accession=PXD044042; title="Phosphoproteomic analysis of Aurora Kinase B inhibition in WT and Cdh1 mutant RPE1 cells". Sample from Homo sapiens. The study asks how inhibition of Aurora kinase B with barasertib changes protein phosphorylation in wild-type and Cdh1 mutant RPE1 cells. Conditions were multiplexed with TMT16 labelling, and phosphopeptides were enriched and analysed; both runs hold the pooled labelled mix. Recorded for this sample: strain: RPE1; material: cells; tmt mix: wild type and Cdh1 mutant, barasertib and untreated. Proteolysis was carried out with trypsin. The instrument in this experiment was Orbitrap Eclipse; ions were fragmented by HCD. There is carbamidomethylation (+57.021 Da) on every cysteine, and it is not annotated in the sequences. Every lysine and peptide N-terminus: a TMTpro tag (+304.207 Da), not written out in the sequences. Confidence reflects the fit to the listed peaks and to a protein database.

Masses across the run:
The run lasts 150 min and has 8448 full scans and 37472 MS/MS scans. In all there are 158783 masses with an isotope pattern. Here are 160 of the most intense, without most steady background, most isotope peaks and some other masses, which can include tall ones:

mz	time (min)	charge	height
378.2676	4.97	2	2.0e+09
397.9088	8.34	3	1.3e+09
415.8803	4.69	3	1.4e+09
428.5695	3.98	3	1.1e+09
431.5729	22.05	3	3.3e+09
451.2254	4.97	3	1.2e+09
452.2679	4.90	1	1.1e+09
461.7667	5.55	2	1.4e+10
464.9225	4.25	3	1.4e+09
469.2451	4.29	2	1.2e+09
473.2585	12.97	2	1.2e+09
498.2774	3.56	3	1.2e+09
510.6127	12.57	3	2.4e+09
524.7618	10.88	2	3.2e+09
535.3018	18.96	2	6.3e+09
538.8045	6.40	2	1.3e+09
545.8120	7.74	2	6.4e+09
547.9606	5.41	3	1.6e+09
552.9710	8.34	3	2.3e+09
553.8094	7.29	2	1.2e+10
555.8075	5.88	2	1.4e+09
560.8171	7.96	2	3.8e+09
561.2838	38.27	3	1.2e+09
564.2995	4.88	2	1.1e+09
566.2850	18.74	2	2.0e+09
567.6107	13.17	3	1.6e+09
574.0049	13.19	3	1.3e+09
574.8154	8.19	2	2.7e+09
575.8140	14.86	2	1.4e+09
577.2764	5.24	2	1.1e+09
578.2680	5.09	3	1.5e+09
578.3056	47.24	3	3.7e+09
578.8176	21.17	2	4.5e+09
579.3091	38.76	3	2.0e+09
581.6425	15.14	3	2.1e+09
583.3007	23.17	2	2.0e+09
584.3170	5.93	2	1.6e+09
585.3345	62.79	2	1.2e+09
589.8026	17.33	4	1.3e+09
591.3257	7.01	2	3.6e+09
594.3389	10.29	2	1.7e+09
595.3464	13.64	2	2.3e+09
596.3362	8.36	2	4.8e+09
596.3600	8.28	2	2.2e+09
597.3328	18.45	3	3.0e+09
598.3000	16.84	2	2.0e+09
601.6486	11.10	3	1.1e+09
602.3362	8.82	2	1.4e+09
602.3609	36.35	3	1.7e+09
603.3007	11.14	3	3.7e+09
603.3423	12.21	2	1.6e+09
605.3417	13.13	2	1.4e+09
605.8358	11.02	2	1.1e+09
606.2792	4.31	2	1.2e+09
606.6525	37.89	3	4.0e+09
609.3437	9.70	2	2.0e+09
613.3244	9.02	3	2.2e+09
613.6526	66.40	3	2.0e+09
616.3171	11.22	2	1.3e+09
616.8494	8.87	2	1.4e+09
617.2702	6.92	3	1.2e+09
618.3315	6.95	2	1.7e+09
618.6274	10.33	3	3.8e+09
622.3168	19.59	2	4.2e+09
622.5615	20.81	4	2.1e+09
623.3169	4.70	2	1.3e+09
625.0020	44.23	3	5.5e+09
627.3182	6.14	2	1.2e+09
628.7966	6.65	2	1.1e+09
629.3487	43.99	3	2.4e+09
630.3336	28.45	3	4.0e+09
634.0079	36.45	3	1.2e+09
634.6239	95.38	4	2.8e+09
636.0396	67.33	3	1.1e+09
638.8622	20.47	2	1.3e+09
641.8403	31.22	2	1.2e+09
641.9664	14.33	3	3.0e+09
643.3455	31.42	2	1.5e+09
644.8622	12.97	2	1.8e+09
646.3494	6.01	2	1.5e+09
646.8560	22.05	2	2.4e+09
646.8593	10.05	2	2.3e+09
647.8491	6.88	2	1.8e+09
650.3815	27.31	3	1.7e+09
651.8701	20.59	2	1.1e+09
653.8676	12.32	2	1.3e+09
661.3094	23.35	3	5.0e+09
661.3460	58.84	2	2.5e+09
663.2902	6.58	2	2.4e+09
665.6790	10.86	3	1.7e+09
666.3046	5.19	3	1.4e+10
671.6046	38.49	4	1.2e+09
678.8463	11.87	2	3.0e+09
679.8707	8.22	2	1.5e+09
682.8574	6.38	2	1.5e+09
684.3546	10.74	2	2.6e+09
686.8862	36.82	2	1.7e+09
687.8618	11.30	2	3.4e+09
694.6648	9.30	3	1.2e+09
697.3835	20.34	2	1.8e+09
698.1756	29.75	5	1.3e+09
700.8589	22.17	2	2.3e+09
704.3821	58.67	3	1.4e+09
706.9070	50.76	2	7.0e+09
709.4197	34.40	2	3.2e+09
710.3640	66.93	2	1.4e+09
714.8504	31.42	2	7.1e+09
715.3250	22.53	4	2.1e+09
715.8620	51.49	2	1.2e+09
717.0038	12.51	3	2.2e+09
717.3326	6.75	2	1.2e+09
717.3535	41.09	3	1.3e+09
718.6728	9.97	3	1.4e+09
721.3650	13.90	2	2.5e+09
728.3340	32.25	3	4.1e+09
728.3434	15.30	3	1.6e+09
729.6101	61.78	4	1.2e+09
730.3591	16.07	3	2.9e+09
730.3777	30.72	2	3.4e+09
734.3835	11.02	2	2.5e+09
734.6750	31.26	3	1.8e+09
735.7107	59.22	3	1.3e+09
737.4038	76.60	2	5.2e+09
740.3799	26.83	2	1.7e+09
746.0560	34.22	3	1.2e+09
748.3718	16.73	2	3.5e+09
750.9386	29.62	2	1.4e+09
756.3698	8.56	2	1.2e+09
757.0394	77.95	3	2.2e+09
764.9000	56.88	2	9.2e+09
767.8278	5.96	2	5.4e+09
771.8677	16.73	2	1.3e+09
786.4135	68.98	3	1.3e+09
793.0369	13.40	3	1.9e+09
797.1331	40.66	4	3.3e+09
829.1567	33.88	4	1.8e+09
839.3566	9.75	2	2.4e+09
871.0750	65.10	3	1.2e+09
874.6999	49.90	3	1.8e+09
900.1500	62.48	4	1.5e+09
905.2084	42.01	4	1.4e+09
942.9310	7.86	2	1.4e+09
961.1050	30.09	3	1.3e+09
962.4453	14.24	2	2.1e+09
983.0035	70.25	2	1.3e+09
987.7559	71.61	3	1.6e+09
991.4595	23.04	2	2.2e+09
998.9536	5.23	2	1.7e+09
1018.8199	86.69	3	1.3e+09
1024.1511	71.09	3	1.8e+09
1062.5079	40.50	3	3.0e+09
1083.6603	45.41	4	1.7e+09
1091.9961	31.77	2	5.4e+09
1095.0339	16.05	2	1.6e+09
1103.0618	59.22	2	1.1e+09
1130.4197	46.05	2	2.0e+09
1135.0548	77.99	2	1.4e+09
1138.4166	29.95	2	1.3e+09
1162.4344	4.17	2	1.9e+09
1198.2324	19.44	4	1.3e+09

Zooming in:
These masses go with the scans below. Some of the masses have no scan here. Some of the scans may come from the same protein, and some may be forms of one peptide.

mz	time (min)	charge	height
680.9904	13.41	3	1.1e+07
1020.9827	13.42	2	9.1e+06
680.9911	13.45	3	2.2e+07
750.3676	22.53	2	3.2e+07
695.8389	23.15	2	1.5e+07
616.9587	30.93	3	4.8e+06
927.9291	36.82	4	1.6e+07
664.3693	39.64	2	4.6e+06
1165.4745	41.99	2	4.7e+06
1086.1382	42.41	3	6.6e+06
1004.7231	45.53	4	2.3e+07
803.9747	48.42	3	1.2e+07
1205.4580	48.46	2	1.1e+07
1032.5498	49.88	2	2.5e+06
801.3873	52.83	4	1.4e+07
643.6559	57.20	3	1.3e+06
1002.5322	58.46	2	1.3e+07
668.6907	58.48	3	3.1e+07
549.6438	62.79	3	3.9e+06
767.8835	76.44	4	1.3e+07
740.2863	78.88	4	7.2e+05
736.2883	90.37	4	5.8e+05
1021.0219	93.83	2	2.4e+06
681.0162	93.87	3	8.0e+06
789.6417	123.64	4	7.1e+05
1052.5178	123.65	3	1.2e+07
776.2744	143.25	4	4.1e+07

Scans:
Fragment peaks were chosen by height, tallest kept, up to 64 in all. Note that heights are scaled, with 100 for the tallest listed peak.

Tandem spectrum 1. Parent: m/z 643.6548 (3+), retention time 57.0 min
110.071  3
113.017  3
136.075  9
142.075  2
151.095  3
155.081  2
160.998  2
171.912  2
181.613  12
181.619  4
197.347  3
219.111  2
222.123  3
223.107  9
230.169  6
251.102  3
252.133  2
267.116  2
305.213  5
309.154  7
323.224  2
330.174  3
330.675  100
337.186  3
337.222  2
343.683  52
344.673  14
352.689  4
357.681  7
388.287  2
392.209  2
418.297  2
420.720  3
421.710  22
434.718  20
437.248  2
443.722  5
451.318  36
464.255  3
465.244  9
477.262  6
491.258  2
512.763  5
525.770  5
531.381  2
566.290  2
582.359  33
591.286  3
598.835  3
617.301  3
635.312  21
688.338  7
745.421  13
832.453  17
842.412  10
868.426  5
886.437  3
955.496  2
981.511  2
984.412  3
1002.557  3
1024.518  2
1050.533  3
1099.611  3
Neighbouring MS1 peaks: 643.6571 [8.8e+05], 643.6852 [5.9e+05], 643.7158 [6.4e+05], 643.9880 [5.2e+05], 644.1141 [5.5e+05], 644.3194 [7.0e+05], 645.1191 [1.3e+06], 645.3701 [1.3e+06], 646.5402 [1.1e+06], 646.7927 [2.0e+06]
Peptide call: CTS[+79.9663]PPGLSYMK
Conf.: 0.99
Matched peaks:
136.08 → immonium Y
252.13 → PPG internal
305.21 → cleaved tag
437.25 → a1+
451.32 → y1+
465.24 → b1+
566.29 → b2+
582.36 → y2+
598.84 → y8++
635.31 → b3-H3PO4+
745.42 → y3+
832.45 → y4+
886.44 → b6-H3PO4+
984.41 → b6+
1002.56 → y6+
1099.61 → y7+

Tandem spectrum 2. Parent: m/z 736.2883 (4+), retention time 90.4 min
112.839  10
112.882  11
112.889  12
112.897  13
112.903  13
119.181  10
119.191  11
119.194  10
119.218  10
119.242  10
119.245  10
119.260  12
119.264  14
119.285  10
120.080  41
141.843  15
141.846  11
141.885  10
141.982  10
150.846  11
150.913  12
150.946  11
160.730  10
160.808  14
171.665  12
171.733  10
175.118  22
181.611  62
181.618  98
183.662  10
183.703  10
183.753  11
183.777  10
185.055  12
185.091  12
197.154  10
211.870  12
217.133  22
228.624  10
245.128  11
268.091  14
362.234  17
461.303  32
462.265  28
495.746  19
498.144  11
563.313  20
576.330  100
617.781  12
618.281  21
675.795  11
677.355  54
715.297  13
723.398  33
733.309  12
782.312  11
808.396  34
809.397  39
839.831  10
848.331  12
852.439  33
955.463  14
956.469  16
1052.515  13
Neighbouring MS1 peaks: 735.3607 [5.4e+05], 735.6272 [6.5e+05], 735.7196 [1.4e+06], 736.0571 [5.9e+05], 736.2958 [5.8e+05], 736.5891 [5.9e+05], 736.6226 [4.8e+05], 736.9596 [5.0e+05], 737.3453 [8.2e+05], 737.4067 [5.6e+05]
Peptide call: GVDFES[+79.9663]S[+79.9663]EDDDDDPFMNTSSLR
Conf.: 0.99
Matched peaks:
120.08 → immonium F
175.12 → y1+
362.23 → b1+
461.30 → b2+
462.27 → y4+
563.31 → y5+
576.33 → b3+
677.36 → y6+
723.40 → b4+
808.40 → y7+
852.44 → b5+
955.46 → y8+
956.47 → y8+ isotope
1052.52 → y9+

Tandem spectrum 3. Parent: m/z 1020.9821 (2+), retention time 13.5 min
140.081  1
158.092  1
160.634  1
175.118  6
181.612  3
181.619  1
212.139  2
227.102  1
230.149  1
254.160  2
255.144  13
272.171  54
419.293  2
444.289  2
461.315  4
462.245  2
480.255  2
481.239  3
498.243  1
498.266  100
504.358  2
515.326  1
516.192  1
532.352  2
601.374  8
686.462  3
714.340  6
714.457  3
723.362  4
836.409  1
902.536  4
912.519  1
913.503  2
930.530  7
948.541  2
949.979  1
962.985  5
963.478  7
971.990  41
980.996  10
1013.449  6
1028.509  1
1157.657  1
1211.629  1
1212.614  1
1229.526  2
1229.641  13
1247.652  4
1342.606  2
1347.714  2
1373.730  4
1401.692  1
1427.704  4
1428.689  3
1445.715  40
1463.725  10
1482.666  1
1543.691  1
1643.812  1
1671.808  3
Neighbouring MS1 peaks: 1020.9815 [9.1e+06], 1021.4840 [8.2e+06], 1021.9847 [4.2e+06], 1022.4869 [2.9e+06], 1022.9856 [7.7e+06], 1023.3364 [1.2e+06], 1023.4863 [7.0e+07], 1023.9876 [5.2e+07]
Peptide call: RAS[+79.9663]ISEPSDTDPEPR
Conf.: 0.99
Matched peaks:
158.09 → y1-NH3+
175.12 → y1+
227.10 → EP internal
254.16 → y2-H2O+
255.14 → y2-NH3+
272.17 → y2+
461.32 → b1+
480.26 → y4-H2O+
481.24 → y4-NH3+
498.27 → y4+
504.36 → a2+
515.33 → b2-NH3+
516.19 → PSDTD internal
532.35 → b2+
601.37 → b3-H3PO4+
714.34 → y6+
714.46 → b4-H3PO4+
723.36 → b11-H3PO4++
836.41 → b13-H3PO4++
930.53 → b6-H3PO4+
971.99 → precursor-H3PO4++
1013.45 → y9+
1028.51 → b6+
1229.53 → y11+
1229.64 → b9-H3PO4+
1342.61 → y12+
1445.72 → b11-H3PO4+
1482.67 → y14-H3PO4+
1543.69 → b11+
1671.81 → b13-H3PO4+

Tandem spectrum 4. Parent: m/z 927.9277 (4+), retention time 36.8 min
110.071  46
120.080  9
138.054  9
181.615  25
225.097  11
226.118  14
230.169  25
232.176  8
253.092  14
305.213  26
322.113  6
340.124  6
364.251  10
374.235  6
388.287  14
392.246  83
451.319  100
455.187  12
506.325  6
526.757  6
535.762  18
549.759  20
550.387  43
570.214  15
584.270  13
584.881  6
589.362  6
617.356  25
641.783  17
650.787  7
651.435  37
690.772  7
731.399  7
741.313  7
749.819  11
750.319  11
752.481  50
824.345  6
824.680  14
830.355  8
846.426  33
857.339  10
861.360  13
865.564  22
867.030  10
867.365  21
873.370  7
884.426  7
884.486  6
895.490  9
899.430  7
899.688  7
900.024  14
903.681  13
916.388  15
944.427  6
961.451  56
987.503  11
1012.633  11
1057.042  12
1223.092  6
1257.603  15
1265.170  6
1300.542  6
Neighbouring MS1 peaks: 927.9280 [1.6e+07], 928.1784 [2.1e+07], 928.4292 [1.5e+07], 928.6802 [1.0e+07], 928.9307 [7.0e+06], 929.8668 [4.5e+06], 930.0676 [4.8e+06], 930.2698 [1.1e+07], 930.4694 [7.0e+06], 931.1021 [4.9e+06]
Peptide call: SPQNDDHS[+79.9663]DTDSEENRDNQQFLTTVK
Conf.: 0.98
Matched peaks:
110.07 → immonium H
120.08 → immonium F
225.10 → DH-CO internal
226.12 → PQ internal
253.09 → DH internal
305.21 → cleaved tag
364.25 → a1+
392.25 → b1+
451.32 → y1+
455.19 → PQND internal
549.76 → b7++
550.39 → y2+
570.21 → PQNDD internal
584.27 → b8-H3PO4++
589.36 → a3+
617.36 → b3+
641.78 → b9-H3PO4++
651.44 → y3+
690.77 → b9++
731.40 → b4+
749.82 → b11-H3PO4++
750.32 → b11-H3PO4++ isotope
752.48 → y4+
846.43 → b5+
865.56 → y5+
884.49 → y12++
899.69 → b20+++
900.02 → b20+++ isotope
944.43 → b6-NH3+
961.45 → b6+
1012.63 → y6+
1057.04 → y15++

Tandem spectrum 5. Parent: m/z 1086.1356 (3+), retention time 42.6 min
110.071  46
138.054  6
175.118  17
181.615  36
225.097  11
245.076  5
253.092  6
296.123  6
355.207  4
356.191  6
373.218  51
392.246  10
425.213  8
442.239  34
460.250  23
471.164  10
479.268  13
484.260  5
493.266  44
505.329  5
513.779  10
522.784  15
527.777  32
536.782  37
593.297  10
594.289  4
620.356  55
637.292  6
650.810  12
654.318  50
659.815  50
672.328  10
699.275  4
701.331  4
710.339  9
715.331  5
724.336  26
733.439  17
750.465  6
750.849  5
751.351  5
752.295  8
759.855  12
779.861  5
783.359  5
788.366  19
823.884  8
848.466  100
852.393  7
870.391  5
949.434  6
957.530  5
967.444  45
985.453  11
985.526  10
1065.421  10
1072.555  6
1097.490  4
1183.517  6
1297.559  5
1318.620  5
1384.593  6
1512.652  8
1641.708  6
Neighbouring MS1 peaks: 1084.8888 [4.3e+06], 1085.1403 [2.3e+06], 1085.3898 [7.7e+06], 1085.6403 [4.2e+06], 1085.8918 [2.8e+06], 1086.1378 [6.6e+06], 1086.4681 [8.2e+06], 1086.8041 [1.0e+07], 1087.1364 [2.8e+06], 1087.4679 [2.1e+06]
Peptide call: SLDLDHSMDEAGAGASNSEPSEPDS[+79.9663]PTR
Conf.: 0.98
Matched peaks:
110.07 → immonium H
175.12 → y1+
225.10 → HS internal
245.08 → DE internal
253.09 → DH internal
355.21 → y3-H2O+
356.19 → y3-NH3+
373.22 → y3+
392.25 → b1+
442.24 → y4-H3PO4+
471.16 → DHSM internal
484.26 → b6-H2O++
493.27 → b6++
505.33 → b2+
527.78 → b7-H2O++
536.78 → b7++
593.30 → b8-H2O++
620.36 → b3+
650.81 → b9-H2O++
654.32 → y6-H3PO4+
659.82 → b9++
715.33 → b10-H2O++
724.34 → b10++
733.44 → b4+
750.85 → b11-H2O++
751.35 → b11-H2O++ isotope
752.30 → y6+
759.86 → b11++
783.36 → y7-H3PO4+
788.37 → b12++
823.88 → b13++
848.47 → b5+
852.39 → b14++
870.39 → y8-H3PO4+
957.53 → a6+
967.44 → y9-H3PO4+
985.53 → b6+
1065.42 → y9+
1072.56 → b7+
1183.52 → y11-H3PO4+
1297.56 → y12-H3PO4+
1318.62 → b9+
1384.59 → y13-H3PO4+
1512.65 → y15-H3PO4+

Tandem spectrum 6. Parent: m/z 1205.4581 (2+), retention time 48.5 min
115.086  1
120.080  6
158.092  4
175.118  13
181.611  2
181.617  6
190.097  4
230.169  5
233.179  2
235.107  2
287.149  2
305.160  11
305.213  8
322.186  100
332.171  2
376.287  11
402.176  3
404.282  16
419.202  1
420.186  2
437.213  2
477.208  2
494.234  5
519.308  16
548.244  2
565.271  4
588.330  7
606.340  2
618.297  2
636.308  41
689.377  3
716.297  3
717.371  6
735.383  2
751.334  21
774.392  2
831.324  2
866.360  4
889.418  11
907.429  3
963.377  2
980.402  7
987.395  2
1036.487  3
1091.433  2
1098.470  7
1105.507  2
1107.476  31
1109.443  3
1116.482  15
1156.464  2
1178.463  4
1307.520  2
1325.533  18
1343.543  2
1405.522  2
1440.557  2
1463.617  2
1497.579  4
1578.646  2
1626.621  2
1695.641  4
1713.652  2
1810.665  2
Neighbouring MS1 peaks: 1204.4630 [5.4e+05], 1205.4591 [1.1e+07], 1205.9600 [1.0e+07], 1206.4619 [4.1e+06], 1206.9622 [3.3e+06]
Peptide call: VDS[+79.9663]EGDFS[+79.9663]ENDDAAGDFR
Conf.: 0.99
Matched peaks:
120.08 → immonium F
158.09 → y1-NH3+
175.12 → y1+
305.16 → y2-NH3+
305.21 → cleaved tag
322.19 → y2+
376.29 → a1+
404.28 → b1+
419.20 → y3-H2O+
420.19 → y3-NH3+
437.21 → y3+
477.21 → y4-NH3+
494.23 → y4+
519.31 → b2+
548.24 → y5-NH3+
565.27 → y5+
588.33 → b3-H3PO4+
618.30 → y6-H2O+
636.31 → y6+
717.37 → b4-H3PO4+
751.33 → y7+
774.39 → b5-H3PO4+
866.36 → y8+
889.42 → b6-H3PO4+
963.38 → y9-NH3+
980.40 → y9+
987.40 → b6+
1036.49 → b7-H3PO4+
1091.43 → y10-H2O+
1109.44 → y10+
1156.46 → precursor-H3PO4++
1178.46 → y11-H3PO4+
1325.53 → y12-H3PO4+
1440.56 → y13-H3PO4+
1497.58 → y14-H3PO4+
1626.62 → y15-H3PO4+

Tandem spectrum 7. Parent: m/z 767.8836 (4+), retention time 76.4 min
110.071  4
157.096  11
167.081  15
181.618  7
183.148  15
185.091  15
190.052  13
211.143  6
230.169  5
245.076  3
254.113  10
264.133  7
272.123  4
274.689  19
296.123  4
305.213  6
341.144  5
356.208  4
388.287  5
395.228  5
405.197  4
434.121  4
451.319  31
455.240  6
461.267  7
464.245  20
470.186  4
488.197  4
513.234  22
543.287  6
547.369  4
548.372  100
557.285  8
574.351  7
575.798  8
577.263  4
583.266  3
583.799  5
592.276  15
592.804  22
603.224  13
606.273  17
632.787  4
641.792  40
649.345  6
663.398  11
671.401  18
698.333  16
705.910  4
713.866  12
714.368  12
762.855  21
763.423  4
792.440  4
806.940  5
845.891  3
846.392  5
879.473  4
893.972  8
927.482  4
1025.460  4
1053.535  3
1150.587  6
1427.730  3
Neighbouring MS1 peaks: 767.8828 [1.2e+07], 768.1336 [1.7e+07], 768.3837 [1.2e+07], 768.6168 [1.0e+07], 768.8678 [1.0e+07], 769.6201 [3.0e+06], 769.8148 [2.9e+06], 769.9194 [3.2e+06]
Peptide call: SS[+79.9663]LHTDWALEPSPLPSSSEDPK
Conf.: 0.50
Competing matches: S[+79.9663]SLHTDWALEPSPLPSSSEDPK (prob. 0.45)
Positional isomers that this scan does not fully resolve.
Matched peaks, taking the likeliest candidate:
110.07 → immonium H
157.10 → PS-CO internal
167.08 → PS-H2O internal
183.15 → PL-CO internal
185.09 → PS internal
211.14 → PL internal
245.08 → ED internal
254.11 → PSS-H2O internal
272.12 → PSS internal
274.69 → y2++
305.21 → cleaved tag
356.21 → b4-H3PO4++
395.23 → PSPL internal
405.20 → b4++
451.32 → y1+
461.27 → b2-H3PO4+
464.25 → b6-H3PO4++
488.20 → PSSSE internal
513.23 → b6++
548.37 → y2+
557.29 → b7-H3PO4++
574.35 → b3-H3PO4+
575.80 → y8++
592.80 → b8-H3PO4++
603.22 → PSSSED internal
606.27 → b7++
632.79 → b8-H2O++
641.79 → b8++
649.35 → b9-H3PO4++
663.40 → y3+
698.33 → b9++
713.87 → b10-H3PO4++
714.37 → b10-H3PO4++ isotope
762.86 → b10++
792.44 → y4+
845.89 → b12-H2O++
846.39 → b12-H2O++ isotope
879.47 → y5+
893.97 → y14++
927.48 → b6-H3PO4+
1025.46 → b6+
1053.54 → y7+
1150.59 → y8+

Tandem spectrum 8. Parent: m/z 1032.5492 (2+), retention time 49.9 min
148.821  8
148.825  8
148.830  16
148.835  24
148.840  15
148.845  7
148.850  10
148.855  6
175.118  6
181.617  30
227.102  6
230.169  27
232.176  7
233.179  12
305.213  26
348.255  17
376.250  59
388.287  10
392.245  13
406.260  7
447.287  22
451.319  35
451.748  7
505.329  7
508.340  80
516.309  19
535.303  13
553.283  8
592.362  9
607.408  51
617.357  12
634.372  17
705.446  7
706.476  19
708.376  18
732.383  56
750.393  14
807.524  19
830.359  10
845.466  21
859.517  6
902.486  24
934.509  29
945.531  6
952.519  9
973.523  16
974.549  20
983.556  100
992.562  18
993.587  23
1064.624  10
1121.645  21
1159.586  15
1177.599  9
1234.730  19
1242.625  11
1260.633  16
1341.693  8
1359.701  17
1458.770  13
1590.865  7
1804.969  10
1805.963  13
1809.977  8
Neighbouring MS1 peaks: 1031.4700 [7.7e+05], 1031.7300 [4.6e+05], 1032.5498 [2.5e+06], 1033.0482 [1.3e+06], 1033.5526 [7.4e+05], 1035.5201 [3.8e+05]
Peptide call: AAS[+79.9663]TDLGAGETVVGK
Conf.: 0.85
Competing matches: AAST[+79.9663]DLGAGETVVGK (prob. 0.10)
Positional isomers that this scan does not fully resolve.
Matched peaks, taking the likeliest candidate:
305.21 → cleaved tag
348.26 → a1+
376.25 → b1+
447.29 → b2+
451.32 → y1+
508.34 → y2+
516.31 → b3-H3PO4+
607.41 → y3+
617.36 → b4-H3PO4+
706.48 → y4+
732.38 → b5-H3PO4+
807.52 → y5+
830.36 → b5+
845.47 → b6-H3PO4+
902.49 → b7-H3PO4+
973.52 → b8-H3PO4+
983.56 → precursor-H3PO4++
993.59 → y7+
1064.62 → y8+
1121.65 → y9+
1159.59 → b10-H3PO4+
1234.73 → y10+
1260.63 → b11-H3PO4+
1359.70 → b12-H3PO4+
1458.77 → b13-H3PO4+
1590.87 → y14-H3PO4+

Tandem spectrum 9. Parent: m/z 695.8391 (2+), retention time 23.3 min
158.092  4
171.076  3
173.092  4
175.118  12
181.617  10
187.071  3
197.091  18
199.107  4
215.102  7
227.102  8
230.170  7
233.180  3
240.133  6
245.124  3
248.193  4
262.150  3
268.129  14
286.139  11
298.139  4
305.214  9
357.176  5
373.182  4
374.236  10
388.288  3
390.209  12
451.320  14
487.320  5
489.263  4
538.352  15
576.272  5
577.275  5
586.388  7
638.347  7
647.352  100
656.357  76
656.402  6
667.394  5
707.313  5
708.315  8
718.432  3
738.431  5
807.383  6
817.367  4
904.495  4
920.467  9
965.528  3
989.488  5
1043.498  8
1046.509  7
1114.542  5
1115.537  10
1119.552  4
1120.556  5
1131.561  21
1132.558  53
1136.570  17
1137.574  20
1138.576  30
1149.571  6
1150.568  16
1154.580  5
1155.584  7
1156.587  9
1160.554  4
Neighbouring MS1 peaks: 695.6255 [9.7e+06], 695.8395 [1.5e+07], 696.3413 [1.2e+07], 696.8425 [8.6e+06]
Peptide call: S[+79.9663]LVMGEQSR
Conf.: 0.99
Matched peaks:
158.09 → y1-NH3+
175.12 → y1+
245.12 → y2-NH3+
262.15 → y2+
305.21 → cleaved tag
373.18 → y3-NH3+
390.21 → y3+
487.32 → b2-H3PO4+
576.27 → y5+
586.39 → b3-H3PO4+
707.31 → y6+

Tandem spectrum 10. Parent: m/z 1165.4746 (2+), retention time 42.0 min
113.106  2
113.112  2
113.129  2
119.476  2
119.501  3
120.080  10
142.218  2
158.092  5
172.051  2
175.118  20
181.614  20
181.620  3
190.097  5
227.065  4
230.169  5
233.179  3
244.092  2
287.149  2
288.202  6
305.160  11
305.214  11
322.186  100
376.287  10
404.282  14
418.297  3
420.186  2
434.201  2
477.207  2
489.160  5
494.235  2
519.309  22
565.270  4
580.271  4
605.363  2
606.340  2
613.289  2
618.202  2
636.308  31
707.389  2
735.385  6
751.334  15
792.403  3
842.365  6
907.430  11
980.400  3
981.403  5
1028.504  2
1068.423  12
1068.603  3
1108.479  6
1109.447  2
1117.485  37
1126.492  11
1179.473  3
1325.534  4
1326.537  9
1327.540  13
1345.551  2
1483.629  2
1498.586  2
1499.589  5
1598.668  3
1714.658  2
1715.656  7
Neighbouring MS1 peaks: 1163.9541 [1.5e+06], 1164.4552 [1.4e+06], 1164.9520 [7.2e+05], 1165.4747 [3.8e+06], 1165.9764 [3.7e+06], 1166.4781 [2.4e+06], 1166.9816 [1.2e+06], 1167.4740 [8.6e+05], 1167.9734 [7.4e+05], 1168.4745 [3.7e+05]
Against scan 6, the neutral mass is about 79.97 Da lighter. Shared peaks include scan 6's y1+, y2+, y4+, y5+, y6+, y7+, y9+ and y10+. Shifted by that mass: that scan's b6+ to 907.43.
Peptide call: VDSEGDFS[+79.9663]ENDDAAGDFR
Conf.: 0.99
Matched peaks:
120.08 → immonium F
158.09 → y1-NH3+
175.12 → y1+
244.09 → EN internal
305.16 → y2-NH3+
305.21 → cleaved tag
322.19 → y2+
376.29 → a1+
404.28 → b1+
420.19 → y3-NH3+
477.21 → y4-NH3+
494.24 → y4+
519.31 → b2+
565.27 → y5+
606.34 → b3+
636.31 → y6+
707.39 → a4+
735.39 → b4+
751.33 → y7+
792.40 → b5+
907.43 → b6+
980.40 → y9+
1109.45 → y10+
1325.53 → y12-H3PO4+

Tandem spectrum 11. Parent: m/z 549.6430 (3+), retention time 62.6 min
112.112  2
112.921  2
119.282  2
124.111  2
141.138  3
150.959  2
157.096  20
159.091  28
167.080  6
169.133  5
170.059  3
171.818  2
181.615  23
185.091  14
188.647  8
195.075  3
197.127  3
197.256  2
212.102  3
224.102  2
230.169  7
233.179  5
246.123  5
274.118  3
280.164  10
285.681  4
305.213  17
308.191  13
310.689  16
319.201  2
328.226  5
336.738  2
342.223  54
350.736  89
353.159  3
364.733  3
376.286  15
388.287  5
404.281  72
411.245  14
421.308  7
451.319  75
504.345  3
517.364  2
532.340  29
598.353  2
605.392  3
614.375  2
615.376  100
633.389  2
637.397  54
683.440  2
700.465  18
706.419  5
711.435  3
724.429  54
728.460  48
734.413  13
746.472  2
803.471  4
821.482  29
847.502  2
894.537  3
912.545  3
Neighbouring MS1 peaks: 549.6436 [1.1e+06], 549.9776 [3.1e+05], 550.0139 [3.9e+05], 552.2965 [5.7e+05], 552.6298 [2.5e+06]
Peptide call: VQT[+79.9663]LPSWK
Conf.: 0.99
Matched peaks:
157.10 → PS-CO internal
159.09 → immonium W
167.08 → PS-H2O internal
185.09 → PS internal
246.12 → SW-CO internal
274.12 → SW internal
305.21 → cleaved tag
310.69 → y2-NH3++
319.20 → y2++
376.29 → a1+
404.28 → b1+
411.25 → y4++
451.32 → y1+
504.35 → a2+
532.34 → b2+
615.38 → b3-H3PO4+
637.40 → y2+
706.42 → y3-H2O+
724.43 → y3+
728.46 → b4-H3PO4+
803.47 → y4-H2O+
821.48 → y4+
912.55 → b6-H3PO4+

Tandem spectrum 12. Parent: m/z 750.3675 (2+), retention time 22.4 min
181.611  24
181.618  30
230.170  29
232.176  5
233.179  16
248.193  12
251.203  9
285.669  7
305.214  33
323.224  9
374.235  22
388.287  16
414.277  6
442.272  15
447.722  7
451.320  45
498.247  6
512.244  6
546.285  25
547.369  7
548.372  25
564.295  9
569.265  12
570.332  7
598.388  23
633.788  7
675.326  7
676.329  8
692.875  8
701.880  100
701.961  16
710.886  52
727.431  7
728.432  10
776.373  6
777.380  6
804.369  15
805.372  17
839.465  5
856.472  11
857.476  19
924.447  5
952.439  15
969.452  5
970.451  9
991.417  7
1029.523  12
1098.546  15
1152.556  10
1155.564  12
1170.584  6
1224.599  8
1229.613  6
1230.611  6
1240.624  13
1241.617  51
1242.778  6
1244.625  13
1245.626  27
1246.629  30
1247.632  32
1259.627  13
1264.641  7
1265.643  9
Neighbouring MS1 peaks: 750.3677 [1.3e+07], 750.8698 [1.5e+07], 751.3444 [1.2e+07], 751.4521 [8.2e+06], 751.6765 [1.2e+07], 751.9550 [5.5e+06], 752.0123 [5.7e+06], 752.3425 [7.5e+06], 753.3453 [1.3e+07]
Peptide call: S[+79.9663]GDEEFK
Conf.: 0.90
Matched peaks:
305.21 → cleaved tag
451.32 → y1+
546.29 → b3-H3PO4+
598.39 → y2+
675.33 → b4-H3PO4+
727.43 → y3+
804.37 → b5-H3PO4+
856.47 → y4+

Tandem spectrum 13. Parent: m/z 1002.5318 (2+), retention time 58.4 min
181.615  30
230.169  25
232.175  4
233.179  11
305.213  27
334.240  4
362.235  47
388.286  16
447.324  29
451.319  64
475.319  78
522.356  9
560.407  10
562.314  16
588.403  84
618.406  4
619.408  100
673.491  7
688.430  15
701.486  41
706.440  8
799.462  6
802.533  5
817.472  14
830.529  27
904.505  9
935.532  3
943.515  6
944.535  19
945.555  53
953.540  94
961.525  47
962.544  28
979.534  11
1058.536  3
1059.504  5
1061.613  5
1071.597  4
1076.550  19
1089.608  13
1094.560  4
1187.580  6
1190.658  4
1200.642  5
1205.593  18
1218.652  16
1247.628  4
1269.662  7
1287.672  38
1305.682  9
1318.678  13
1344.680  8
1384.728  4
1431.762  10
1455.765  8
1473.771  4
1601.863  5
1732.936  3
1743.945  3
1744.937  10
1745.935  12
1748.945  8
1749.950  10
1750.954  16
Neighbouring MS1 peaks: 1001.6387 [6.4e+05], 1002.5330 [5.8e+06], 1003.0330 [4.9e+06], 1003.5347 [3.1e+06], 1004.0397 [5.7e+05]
Peptide call: GILLEDGSES[+79.9663]PAK
Conf.: 0.99
Matched peaks:
305.21 → cleaved tag
334.24 → a1+
362.24 → b1+
447.32 → a2+
451.32 → y1+
475.32 → b2+
522.36 → y2+
560.41 → a3+
588.40 → b3+
619.41 → y3+
673.49 → a4+
688.43 → y4-H3PO4+
701.49 → b4+
802.53 → a5+
817.47 → y5-H3PO4+
830.53 → b5+
904.51 → y6-H3PO4+
945.56 → b6+
953.54 → precursor-H3PO4++
961.53 → y7-H3PO4+
1059.50 → y7+
1061.61 → a8+
1071.60 → b8-H2O+
1076.55 → y8-H3PO4+
1089.61 → b8+
1190.66 → a9+
1200.64 → b9-H2O+
1205.59 → y9-H3PO4+
1218.65 → b9+
1287.67 → b10-H3PO4+
1318.68 → y10-H3PO4+
1384.73 → b11-H3PO4+
1431.76 → y11-H3PO4+
1455.77 → b12-H3PO4+

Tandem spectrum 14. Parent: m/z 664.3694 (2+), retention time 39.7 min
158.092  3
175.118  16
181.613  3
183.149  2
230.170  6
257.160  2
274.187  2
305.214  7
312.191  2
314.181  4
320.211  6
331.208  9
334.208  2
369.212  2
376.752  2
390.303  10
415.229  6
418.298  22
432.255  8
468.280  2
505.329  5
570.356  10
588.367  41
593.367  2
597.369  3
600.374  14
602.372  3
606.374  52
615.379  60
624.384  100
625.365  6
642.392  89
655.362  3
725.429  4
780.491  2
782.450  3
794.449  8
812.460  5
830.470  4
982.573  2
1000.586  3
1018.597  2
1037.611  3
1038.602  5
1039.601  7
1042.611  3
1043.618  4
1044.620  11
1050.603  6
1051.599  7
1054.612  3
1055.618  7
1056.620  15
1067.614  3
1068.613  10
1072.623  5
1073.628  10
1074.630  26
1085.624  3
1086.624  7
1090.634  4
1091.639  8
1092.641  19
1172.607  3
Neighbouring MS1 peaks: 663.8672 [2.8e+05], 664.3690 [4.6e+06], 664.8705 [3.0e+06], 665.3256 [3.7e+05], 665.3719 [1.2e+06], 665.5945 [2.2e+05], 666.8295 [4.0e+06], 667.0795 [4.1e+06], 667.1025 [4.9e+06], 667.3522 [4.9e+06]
Peptide call: IST[+79.9663]PLTGVR
Conf.: 0.99
Matched peaks:
158.09 → y1-NH3+
175.12 → y1+
257.16 → y2-NH3+
274.19 → y2+
305.21 → cleaved tag
312.19 → PLT internal
314.18 → y3-NH3+
331.21 → y3+
369.21 → PLTG internal
390.30 → a1+
415.23 → y4-NH3+
418.30 → b1+
432.26 → y4+
468.28 → PLTGV internal
505.33 → b2+
588.37 → b3-H3PO4+
615.38 → precursor-H3PO4++
624.38 → y6-H2O+
625.37 → y6-NH3+
642.39 → y6+
655.36 → precursor-H2O++
725.43 → y7-H3PO4+
812.46 → y8-H3PO4+

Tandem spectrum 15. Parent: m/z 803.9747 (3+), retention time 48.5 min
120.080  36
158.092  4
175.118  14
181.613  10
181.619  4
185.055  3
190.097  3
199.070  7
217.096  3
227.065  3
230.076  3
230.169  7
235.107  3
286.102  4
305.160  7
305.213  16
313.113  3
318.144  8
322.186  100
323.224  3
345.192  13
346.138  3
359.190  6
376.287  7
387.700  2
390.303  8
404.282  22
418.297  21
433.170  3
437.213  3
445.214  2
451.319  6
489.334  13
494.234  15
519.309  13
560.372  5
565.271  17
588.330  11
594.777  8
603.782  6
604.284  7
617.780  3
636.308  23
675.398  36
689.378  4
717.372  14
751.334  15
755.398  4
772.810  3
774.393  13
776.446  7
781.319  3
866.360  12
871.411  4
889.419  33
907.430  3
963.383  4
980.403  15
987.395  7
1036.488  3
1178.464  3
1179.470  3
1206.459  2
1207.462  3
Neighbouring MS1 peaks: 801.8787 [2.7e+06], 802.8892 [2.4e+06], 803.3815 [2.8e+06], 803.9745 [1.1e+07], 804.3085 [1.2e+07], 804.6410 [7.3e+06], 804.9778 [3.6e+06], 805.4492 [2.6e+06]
The same neutral mass as scan 6, at another charge and at about the same time. The peaks in common include scan 6's y2+, y3+, y4+, y5+, y6+, y7+, y8+ and y9+.
Peptide call: VDS[+79.9663]EGDFS[+79.9663]ENDDAAGDFR
Conf.: 0.99
Matched peaks:
120.08 → immonium F
158.09 → y1-NH3+
175.12 → y1+
230.08 → ND internal
305.16 → y2-NH3+
305.21 → cleaved tag
322.19 → y2+
376.29 → a1+
404.28 → b1+
437.21 → y3+
494.23 → y4+
519.31 → b2+
565.27 → y5+
588.33 → b3-H3PO4+
636.31 → y6+
717.37 → b4-H3PO4+
751.33 → y7+
774.39 → b5-H3PO4+
866.36 → y8+
889.42 → b6-H3PO4+
963.38 → y9-NH3+
980.40 → y9+
987.40 → b6+
1036.49 → b7-H3PO4+
1178.46 → y11-H3PO4+
1179.47 → y11-H3PO4+ isotope

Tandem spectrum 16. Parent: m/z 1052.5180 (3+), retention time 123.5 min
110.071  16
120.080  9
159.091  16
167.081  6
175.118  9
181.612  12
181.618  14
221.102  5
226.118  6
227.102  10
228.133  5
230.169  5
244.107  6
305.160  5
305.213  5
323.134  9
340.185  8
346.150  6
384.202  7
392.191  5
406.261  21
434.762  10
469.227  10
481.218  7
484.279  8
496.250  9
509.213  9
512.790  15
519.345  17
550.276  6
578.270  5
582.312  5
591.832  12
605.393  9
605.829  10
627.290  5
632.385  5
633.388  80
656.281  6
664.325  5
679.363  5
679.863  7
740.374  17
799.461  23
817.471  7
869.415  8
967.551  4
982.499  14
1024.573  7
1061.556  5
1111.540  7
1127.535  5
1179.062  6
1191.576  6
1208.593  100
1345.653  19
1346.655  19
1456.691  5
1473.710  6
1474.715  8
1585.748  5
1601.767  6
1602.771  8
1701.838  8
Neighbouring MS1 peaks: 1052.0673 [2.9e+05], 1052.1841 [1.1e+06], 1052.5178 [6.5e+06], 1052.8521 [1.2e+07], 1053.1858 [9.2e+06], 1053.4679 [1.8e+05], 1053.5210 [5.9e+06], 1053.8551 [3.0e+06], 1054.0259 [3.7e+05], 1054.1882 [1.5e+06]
Peptide call: TLNPS[+79.9663]PAGWFVQQHPELELMSSFR
Conf.: 0.99
Matched peaks:
110.07 → immonium H
120.08 → immonium F
159.09 → immonium W
175.12 → y1+
226.12 → PAG internal
227.10 → PE internal
228.13 → LN internal
244.11 → GW internal
305.16 → y2-NH3+
305.21 → cleaved tag
340.19 → PEL internal
392.19 → y3-NH3+
406.26 → b1+
469.23 → PELE internal
496.25 → y4+
519.35 → b2+
582.31 → PELEL internal
605.39 → a3+
627.29 → y5+
633.39 → b3+
664.33 → y11-H2O++
740.37 → y6+
799.46 → b5-H3PO4+
869.42 → y7+
967.55 → b7-H3PO4+
982.50 → y8+
1024.57 → b8-H3PO4+
1111.54 → y9+
1191.58 → y10-NH3+
1208.59 → y10+
1345.65 → y11+
1346.66 → y11+ isotope
1456.69 → y12-NH3+
1473.71 → y12+
1474.72 → y12+ isotope
1601.77 → y13+
1602.77 → y13+ isotope

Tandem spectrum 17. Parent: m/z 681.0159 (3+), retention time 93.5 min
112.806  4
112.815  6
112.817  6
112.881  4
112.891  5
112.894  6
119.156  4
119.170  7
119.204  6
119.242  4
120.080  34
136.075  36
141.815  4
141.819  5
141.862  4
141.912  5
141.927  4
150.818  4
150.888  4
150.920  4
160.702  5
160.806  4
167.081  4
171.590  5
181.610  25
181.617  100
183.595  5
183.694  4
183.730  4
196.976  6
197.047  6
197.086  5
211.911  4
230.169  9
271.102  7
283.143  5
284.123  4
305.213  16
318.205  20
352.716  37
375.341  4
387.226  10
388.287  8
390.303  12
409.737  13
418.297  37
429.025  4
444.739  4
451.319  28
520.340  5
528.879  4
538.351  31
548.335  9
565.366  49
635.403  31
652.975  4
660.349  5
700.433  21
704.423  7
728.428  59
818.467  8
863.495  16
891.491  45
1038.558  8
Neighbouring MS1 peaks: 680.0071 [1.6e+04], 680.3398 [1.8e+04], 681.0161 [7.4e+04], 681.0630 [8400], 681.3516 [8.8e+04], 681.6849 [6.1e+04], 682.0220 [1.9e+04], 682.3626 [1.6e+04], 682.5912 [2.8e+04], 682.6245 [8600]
Peptide call: IFYYFSNS[+79.9663]PSK
Conf.: 0.98
Matched peaks:
120.08 → immonium F
136.08 → immonium Y
305.21 → cleaved tag
318.21 → y3++
352.72 → y4-H3PO4++
390.30 → a1+
409.74 → y5-H3PO4++
418.30 → b1+
451.32 → y1+
520.34 → y2-H2O+
538.35 → y2+
565.37 → b2+
635.40 → y3+
700.43 → a3+
704.42 → y4-H3PO4+
728.43 → b3+
818.47 → y5-H3PO4+
863.50 → a4+
891.49 → b4+
1038.56 → b5+

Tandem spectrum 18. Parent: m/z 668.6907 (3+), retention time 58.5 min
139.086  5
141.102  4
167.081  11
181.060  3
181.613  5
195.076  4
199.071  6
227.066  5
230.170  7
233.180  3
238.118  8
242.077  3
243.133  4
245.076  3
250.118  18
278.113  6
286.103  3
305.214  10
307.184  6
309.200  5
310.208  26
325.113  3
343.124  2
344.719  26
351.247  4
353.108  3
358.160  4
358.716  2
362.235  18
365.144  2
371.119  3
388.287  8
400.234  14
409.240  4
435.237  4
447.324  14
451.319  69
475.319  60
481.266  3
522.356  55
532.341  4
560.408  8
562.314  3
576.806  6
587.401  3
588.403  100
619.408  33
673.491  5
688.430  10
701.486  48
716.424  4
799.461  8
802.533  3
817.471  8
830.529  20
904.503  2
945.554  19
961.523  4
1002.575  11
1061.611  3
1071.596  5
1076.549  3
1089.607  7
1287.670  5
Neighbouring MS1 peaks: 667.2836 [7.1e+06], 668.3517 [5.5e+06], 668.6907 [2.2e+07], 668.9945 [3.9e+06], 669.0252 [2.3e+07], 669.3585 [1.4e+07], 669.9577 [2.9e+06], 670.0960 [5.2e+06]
The same neutral mass as scan 13, at another charge and at about the same time. Recurring here: that scan's b3+, b4+, b5+, b6+, b8+, y1+, y2+ and y3+.
Peptide call: GILLEDGSES[+79.9663]PAK
Conf.: 0.99
Matched peaks:
227.07 → ED-H2O internal
243.13 → LE internal
245.08 → ED internal
305.21 → cleaved tag
310.21 → y3++
344.72 → y4-H3PO4++
358.16 → LED internal
362.24 → b1+
409.24 → y5-H3PO4++
447.32 → a2+
451.32 → y1+
475.32 → b2+
481.27 → y7-H3PO4++
522.36 → y2+
560.41 → a3+
588.40 → b3+
619.41 → y3+
673.49 → a4+
688.43 → y4-H3PO4+
701.49 → b4+
802.53 → a5+
817.47 → y5-H3PO4+
830.53 → b5+
904.50 → y6-H3PO4+
945.55 → b6+
961.52 → y7-H3PO4+
1002.58 → b7+
1061.61 → a8+
1071.60 → b8-H2O+
1076.55 → y8-H3PO4+
1089.61 → b8+
1287.67 → b10-H3PO4+

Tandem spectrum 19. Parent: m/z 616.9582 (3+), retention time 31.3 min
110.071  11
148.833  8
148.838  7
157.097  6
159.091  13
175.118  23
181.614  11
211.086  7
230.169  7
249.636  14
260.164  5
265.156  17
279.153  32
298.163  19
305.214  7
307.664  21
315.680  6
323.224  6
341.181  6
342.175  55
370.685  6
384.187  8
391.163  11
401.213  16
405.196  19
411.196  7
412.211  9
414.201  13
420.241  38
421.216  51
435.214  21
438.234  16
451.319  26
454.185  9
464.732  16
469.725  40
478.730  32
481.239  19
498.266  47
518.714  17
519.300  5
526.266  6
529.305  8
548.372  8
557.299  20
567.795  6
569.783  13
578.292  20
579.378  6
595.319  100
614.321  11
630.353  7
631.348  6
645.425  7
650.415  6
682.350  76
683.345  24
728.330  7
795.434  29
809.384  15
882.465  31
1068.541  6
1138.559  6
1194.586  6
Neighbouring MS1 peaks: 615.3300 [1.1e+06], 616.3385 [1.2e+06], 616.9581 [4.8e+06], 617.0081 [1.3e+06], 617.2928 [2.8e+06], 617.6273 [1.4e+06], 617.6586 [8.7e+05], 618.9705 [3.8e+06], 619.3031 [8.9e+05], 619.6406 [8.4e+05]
Peptide call: DHGS[+79.9663]WSLSPPPER
Conf.: 0.99
Matched peaks:
110.07 → immonium H
159.09 → immonium W
175.12 → y1+
249.64 → y4++
279.15 → b2++
298.16 → y5++
305.21 → cleaved tag
307.66 → b3++
342.18 → b4-H3PO4++
384.19 → y3-NH3+
391.16 → b4++
401.21 → y3+
420.24 → b1+
435.21 → b5-H3PO4++
478.73 → b6-H3PO4++
481.24 → y4-NH3+
498.27 → y4+
518.71 → b6-H2O++
526.27 → y9-NH3++
529.31 → a2+
557.30 → b2+
578.29 → y5-NH3+
595.32 → y5+
614.32 → b3+
682.35 → y6+
683.35 → b4-H3PO4+
795.43 → y7+
882.47 → y8+
1068.54 → y9+
1194.59 → y11-H3PO4+

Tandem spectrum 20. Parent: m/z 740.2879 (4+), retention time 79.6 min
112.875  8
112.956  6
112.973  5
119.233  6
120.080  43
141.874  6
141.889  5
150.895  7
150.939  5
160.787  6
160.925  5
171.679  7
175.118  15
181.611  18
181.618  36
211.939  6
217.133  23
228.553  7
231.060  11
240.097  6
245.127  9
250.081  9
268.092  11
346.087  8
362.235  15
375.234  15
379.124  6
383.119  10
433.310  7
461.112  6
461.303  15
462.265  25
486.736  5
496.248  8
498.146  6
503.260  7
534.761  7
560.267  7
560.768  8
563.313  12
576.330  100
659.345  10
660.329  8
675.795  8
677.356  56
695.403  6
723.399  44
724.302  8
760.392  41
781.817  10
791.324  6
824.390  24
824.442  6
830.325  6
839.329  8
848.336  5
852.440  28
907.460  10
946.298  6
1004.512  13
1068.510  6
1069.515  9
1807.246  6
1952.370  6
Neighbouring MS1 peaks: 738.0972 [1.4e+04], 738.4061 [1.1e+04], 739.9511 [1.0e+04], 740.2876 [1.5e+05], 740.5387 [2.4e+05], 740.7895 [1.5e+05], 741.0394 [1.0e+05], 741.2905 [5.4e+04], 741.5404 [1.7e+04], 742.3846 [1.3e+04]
Relative to scan 2, this peptide measures about 16.00 Da heavier. The peaks in common include that scan's b2+, b3+, b4+, b5+, y1+, y4+, y5+ and y6+. Moved by the same mass: scan 2's y7+ to 824.39, y9+ to 1068.51.
Peptide call: GVDFES[+79.9663]S[+79.9663]EDDDDDPFM[+15.9949]NTSSLR
Conf.: 0.99
Matched peaks:
120.08 → immonium F
175.12 → y1+
217.13 → PF-CO internal
231.06 → DD internal
245.13 → PF internal
346.09 → DDD internal
362.24 → b1+
375.23 → y3+
433.31 → a2+
461.11 → DDDD internal
461.30 → b2+
462.27 → y4+
534.76 → y9++
563.31 → y5+
576.33 → b3+
659.35 → y6-H2O+
660.33 → y6-NH3+
677.36 → y6+
695.40 → a4+
723.40 → b4+
760.39 → y7-CH4SO+
824.39 → y7+
824.44 → a5+
852.44 → b5+
907.46 → y8-CH4SO+
1004.51 → y9-CH4SO+
1068.51 → y9+

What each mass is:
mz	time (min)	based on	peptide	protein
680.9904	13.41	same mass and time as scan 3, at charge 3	RAS[+79.9663]ISEPSDTDPEPR	STK11IP
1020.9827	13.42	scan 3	RAS[+79.9663]ISEPSDTDPEPR	STK11IP
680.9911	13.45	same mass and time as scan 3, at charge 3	RAS[+79.9663]ISEPSDTDPEPR	STK11IP
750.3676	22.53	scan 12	S[+79.9663]GDEEFK	AKAP8
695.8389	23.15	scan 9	S[+79.9663]LVMGEQSR	ARHGAP22
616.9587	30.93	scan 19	DHGS[+79.9663]WSLSPPPER	STK11IP
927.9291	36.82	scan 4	SPQNDDHS[+79.9663]DTDSEENRDNQQFLTTVK	PARG
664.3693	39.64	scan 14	IST[+79.9663]PLTGVR	RBL2
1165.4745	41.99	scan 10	VDSEGDFS[+79.9663]ENDDAAGDFR	AKAP8
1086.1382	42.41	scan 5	SLDLDHSMDEAGAGASNSEPSEPDS[+79.9663]PTR	ARHGAP22
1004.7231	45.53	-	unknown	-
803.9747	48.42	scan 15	VDS[+79.9663]EGDFS[+79.9663]ENDDAAGDFR	AKAP8
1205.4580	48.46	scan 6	VDS[+79.9663]EGDFS[+79.9663]ENDDAAGDFR	AKAP8
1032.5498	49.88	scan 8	AAS[+79.9663]TDLGAGETVVGK (site uncertain)	R3HDM1
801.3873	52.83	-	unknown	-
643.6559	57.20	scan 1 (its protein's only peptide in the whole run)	CTS[+79.9663]PPGLSYMK	SHROOM2 (rests on one peptide)
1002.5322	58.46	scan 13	GILLEDGSES[+79.9663]PAK	RBL2
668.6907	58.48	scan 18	GILLEDGSES[+79.9663]PAK	RBL2
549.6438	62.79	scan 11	VQT[+79.9663]LPSWK	ARHGAP22
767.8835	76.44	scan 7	SS[+79.9663]LHTDWALEPSPLPSSSEDPK (site uncertain)	ARHGAP22
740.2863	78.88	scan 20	GVDFES[+79.9663]S[+79.9663]EDDDDDPFM[+15.9949]NTSSLR	MRE11
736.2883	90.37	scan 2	GVDFES[+79.9663]S[+79.9663]EDDDDDPFMNTSSLR	MRE11
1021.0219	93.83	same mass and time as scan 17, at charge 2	IFYYFSNS[+79.9663]PSK	RBL2
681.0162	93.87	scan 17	IFYYFSNS[+79.9663]PSK	RBL2
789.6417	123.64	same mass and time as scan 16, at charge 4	TLNPS[+79.9663]PAGWFVQQHPELELMSSFR	STK11IP
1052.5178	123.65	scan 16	TLNPS[+79.9663]PAGWFVQQHPELELMSSFR	STK11IP
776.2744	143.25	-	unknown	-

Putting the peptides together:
- Scans 3, 16 and 19: 3 peptides of Serine/threonine-protein kinase 11-interacting protein (STK11IP, Q8N1F8). These scans cover residues 385-423 and 770-782 of its 1088 residues.
- Scans 5, 7, 9 and 11: 4 peptides of Rho GTPase-activating protein 22 (ARHGAP22, Q7Z5H3). These scans cover residues 16-24, 422-429 and 541-590 of its 698 residues.
- Scans 6, 10, 12 and 15: 2 peptides of A-kinase anchor protein 8 (AKAP8, O43823). These scans cover residues 321-345 of its 692 residues.
- Scans 13, 14, 17 and 18: 3 peptides of Retinoblastoma-like protein 2 (RBL2, Q08999). These scans cover residues 399-407, 1073-1083 and 1103-1115 of its 1139 residues.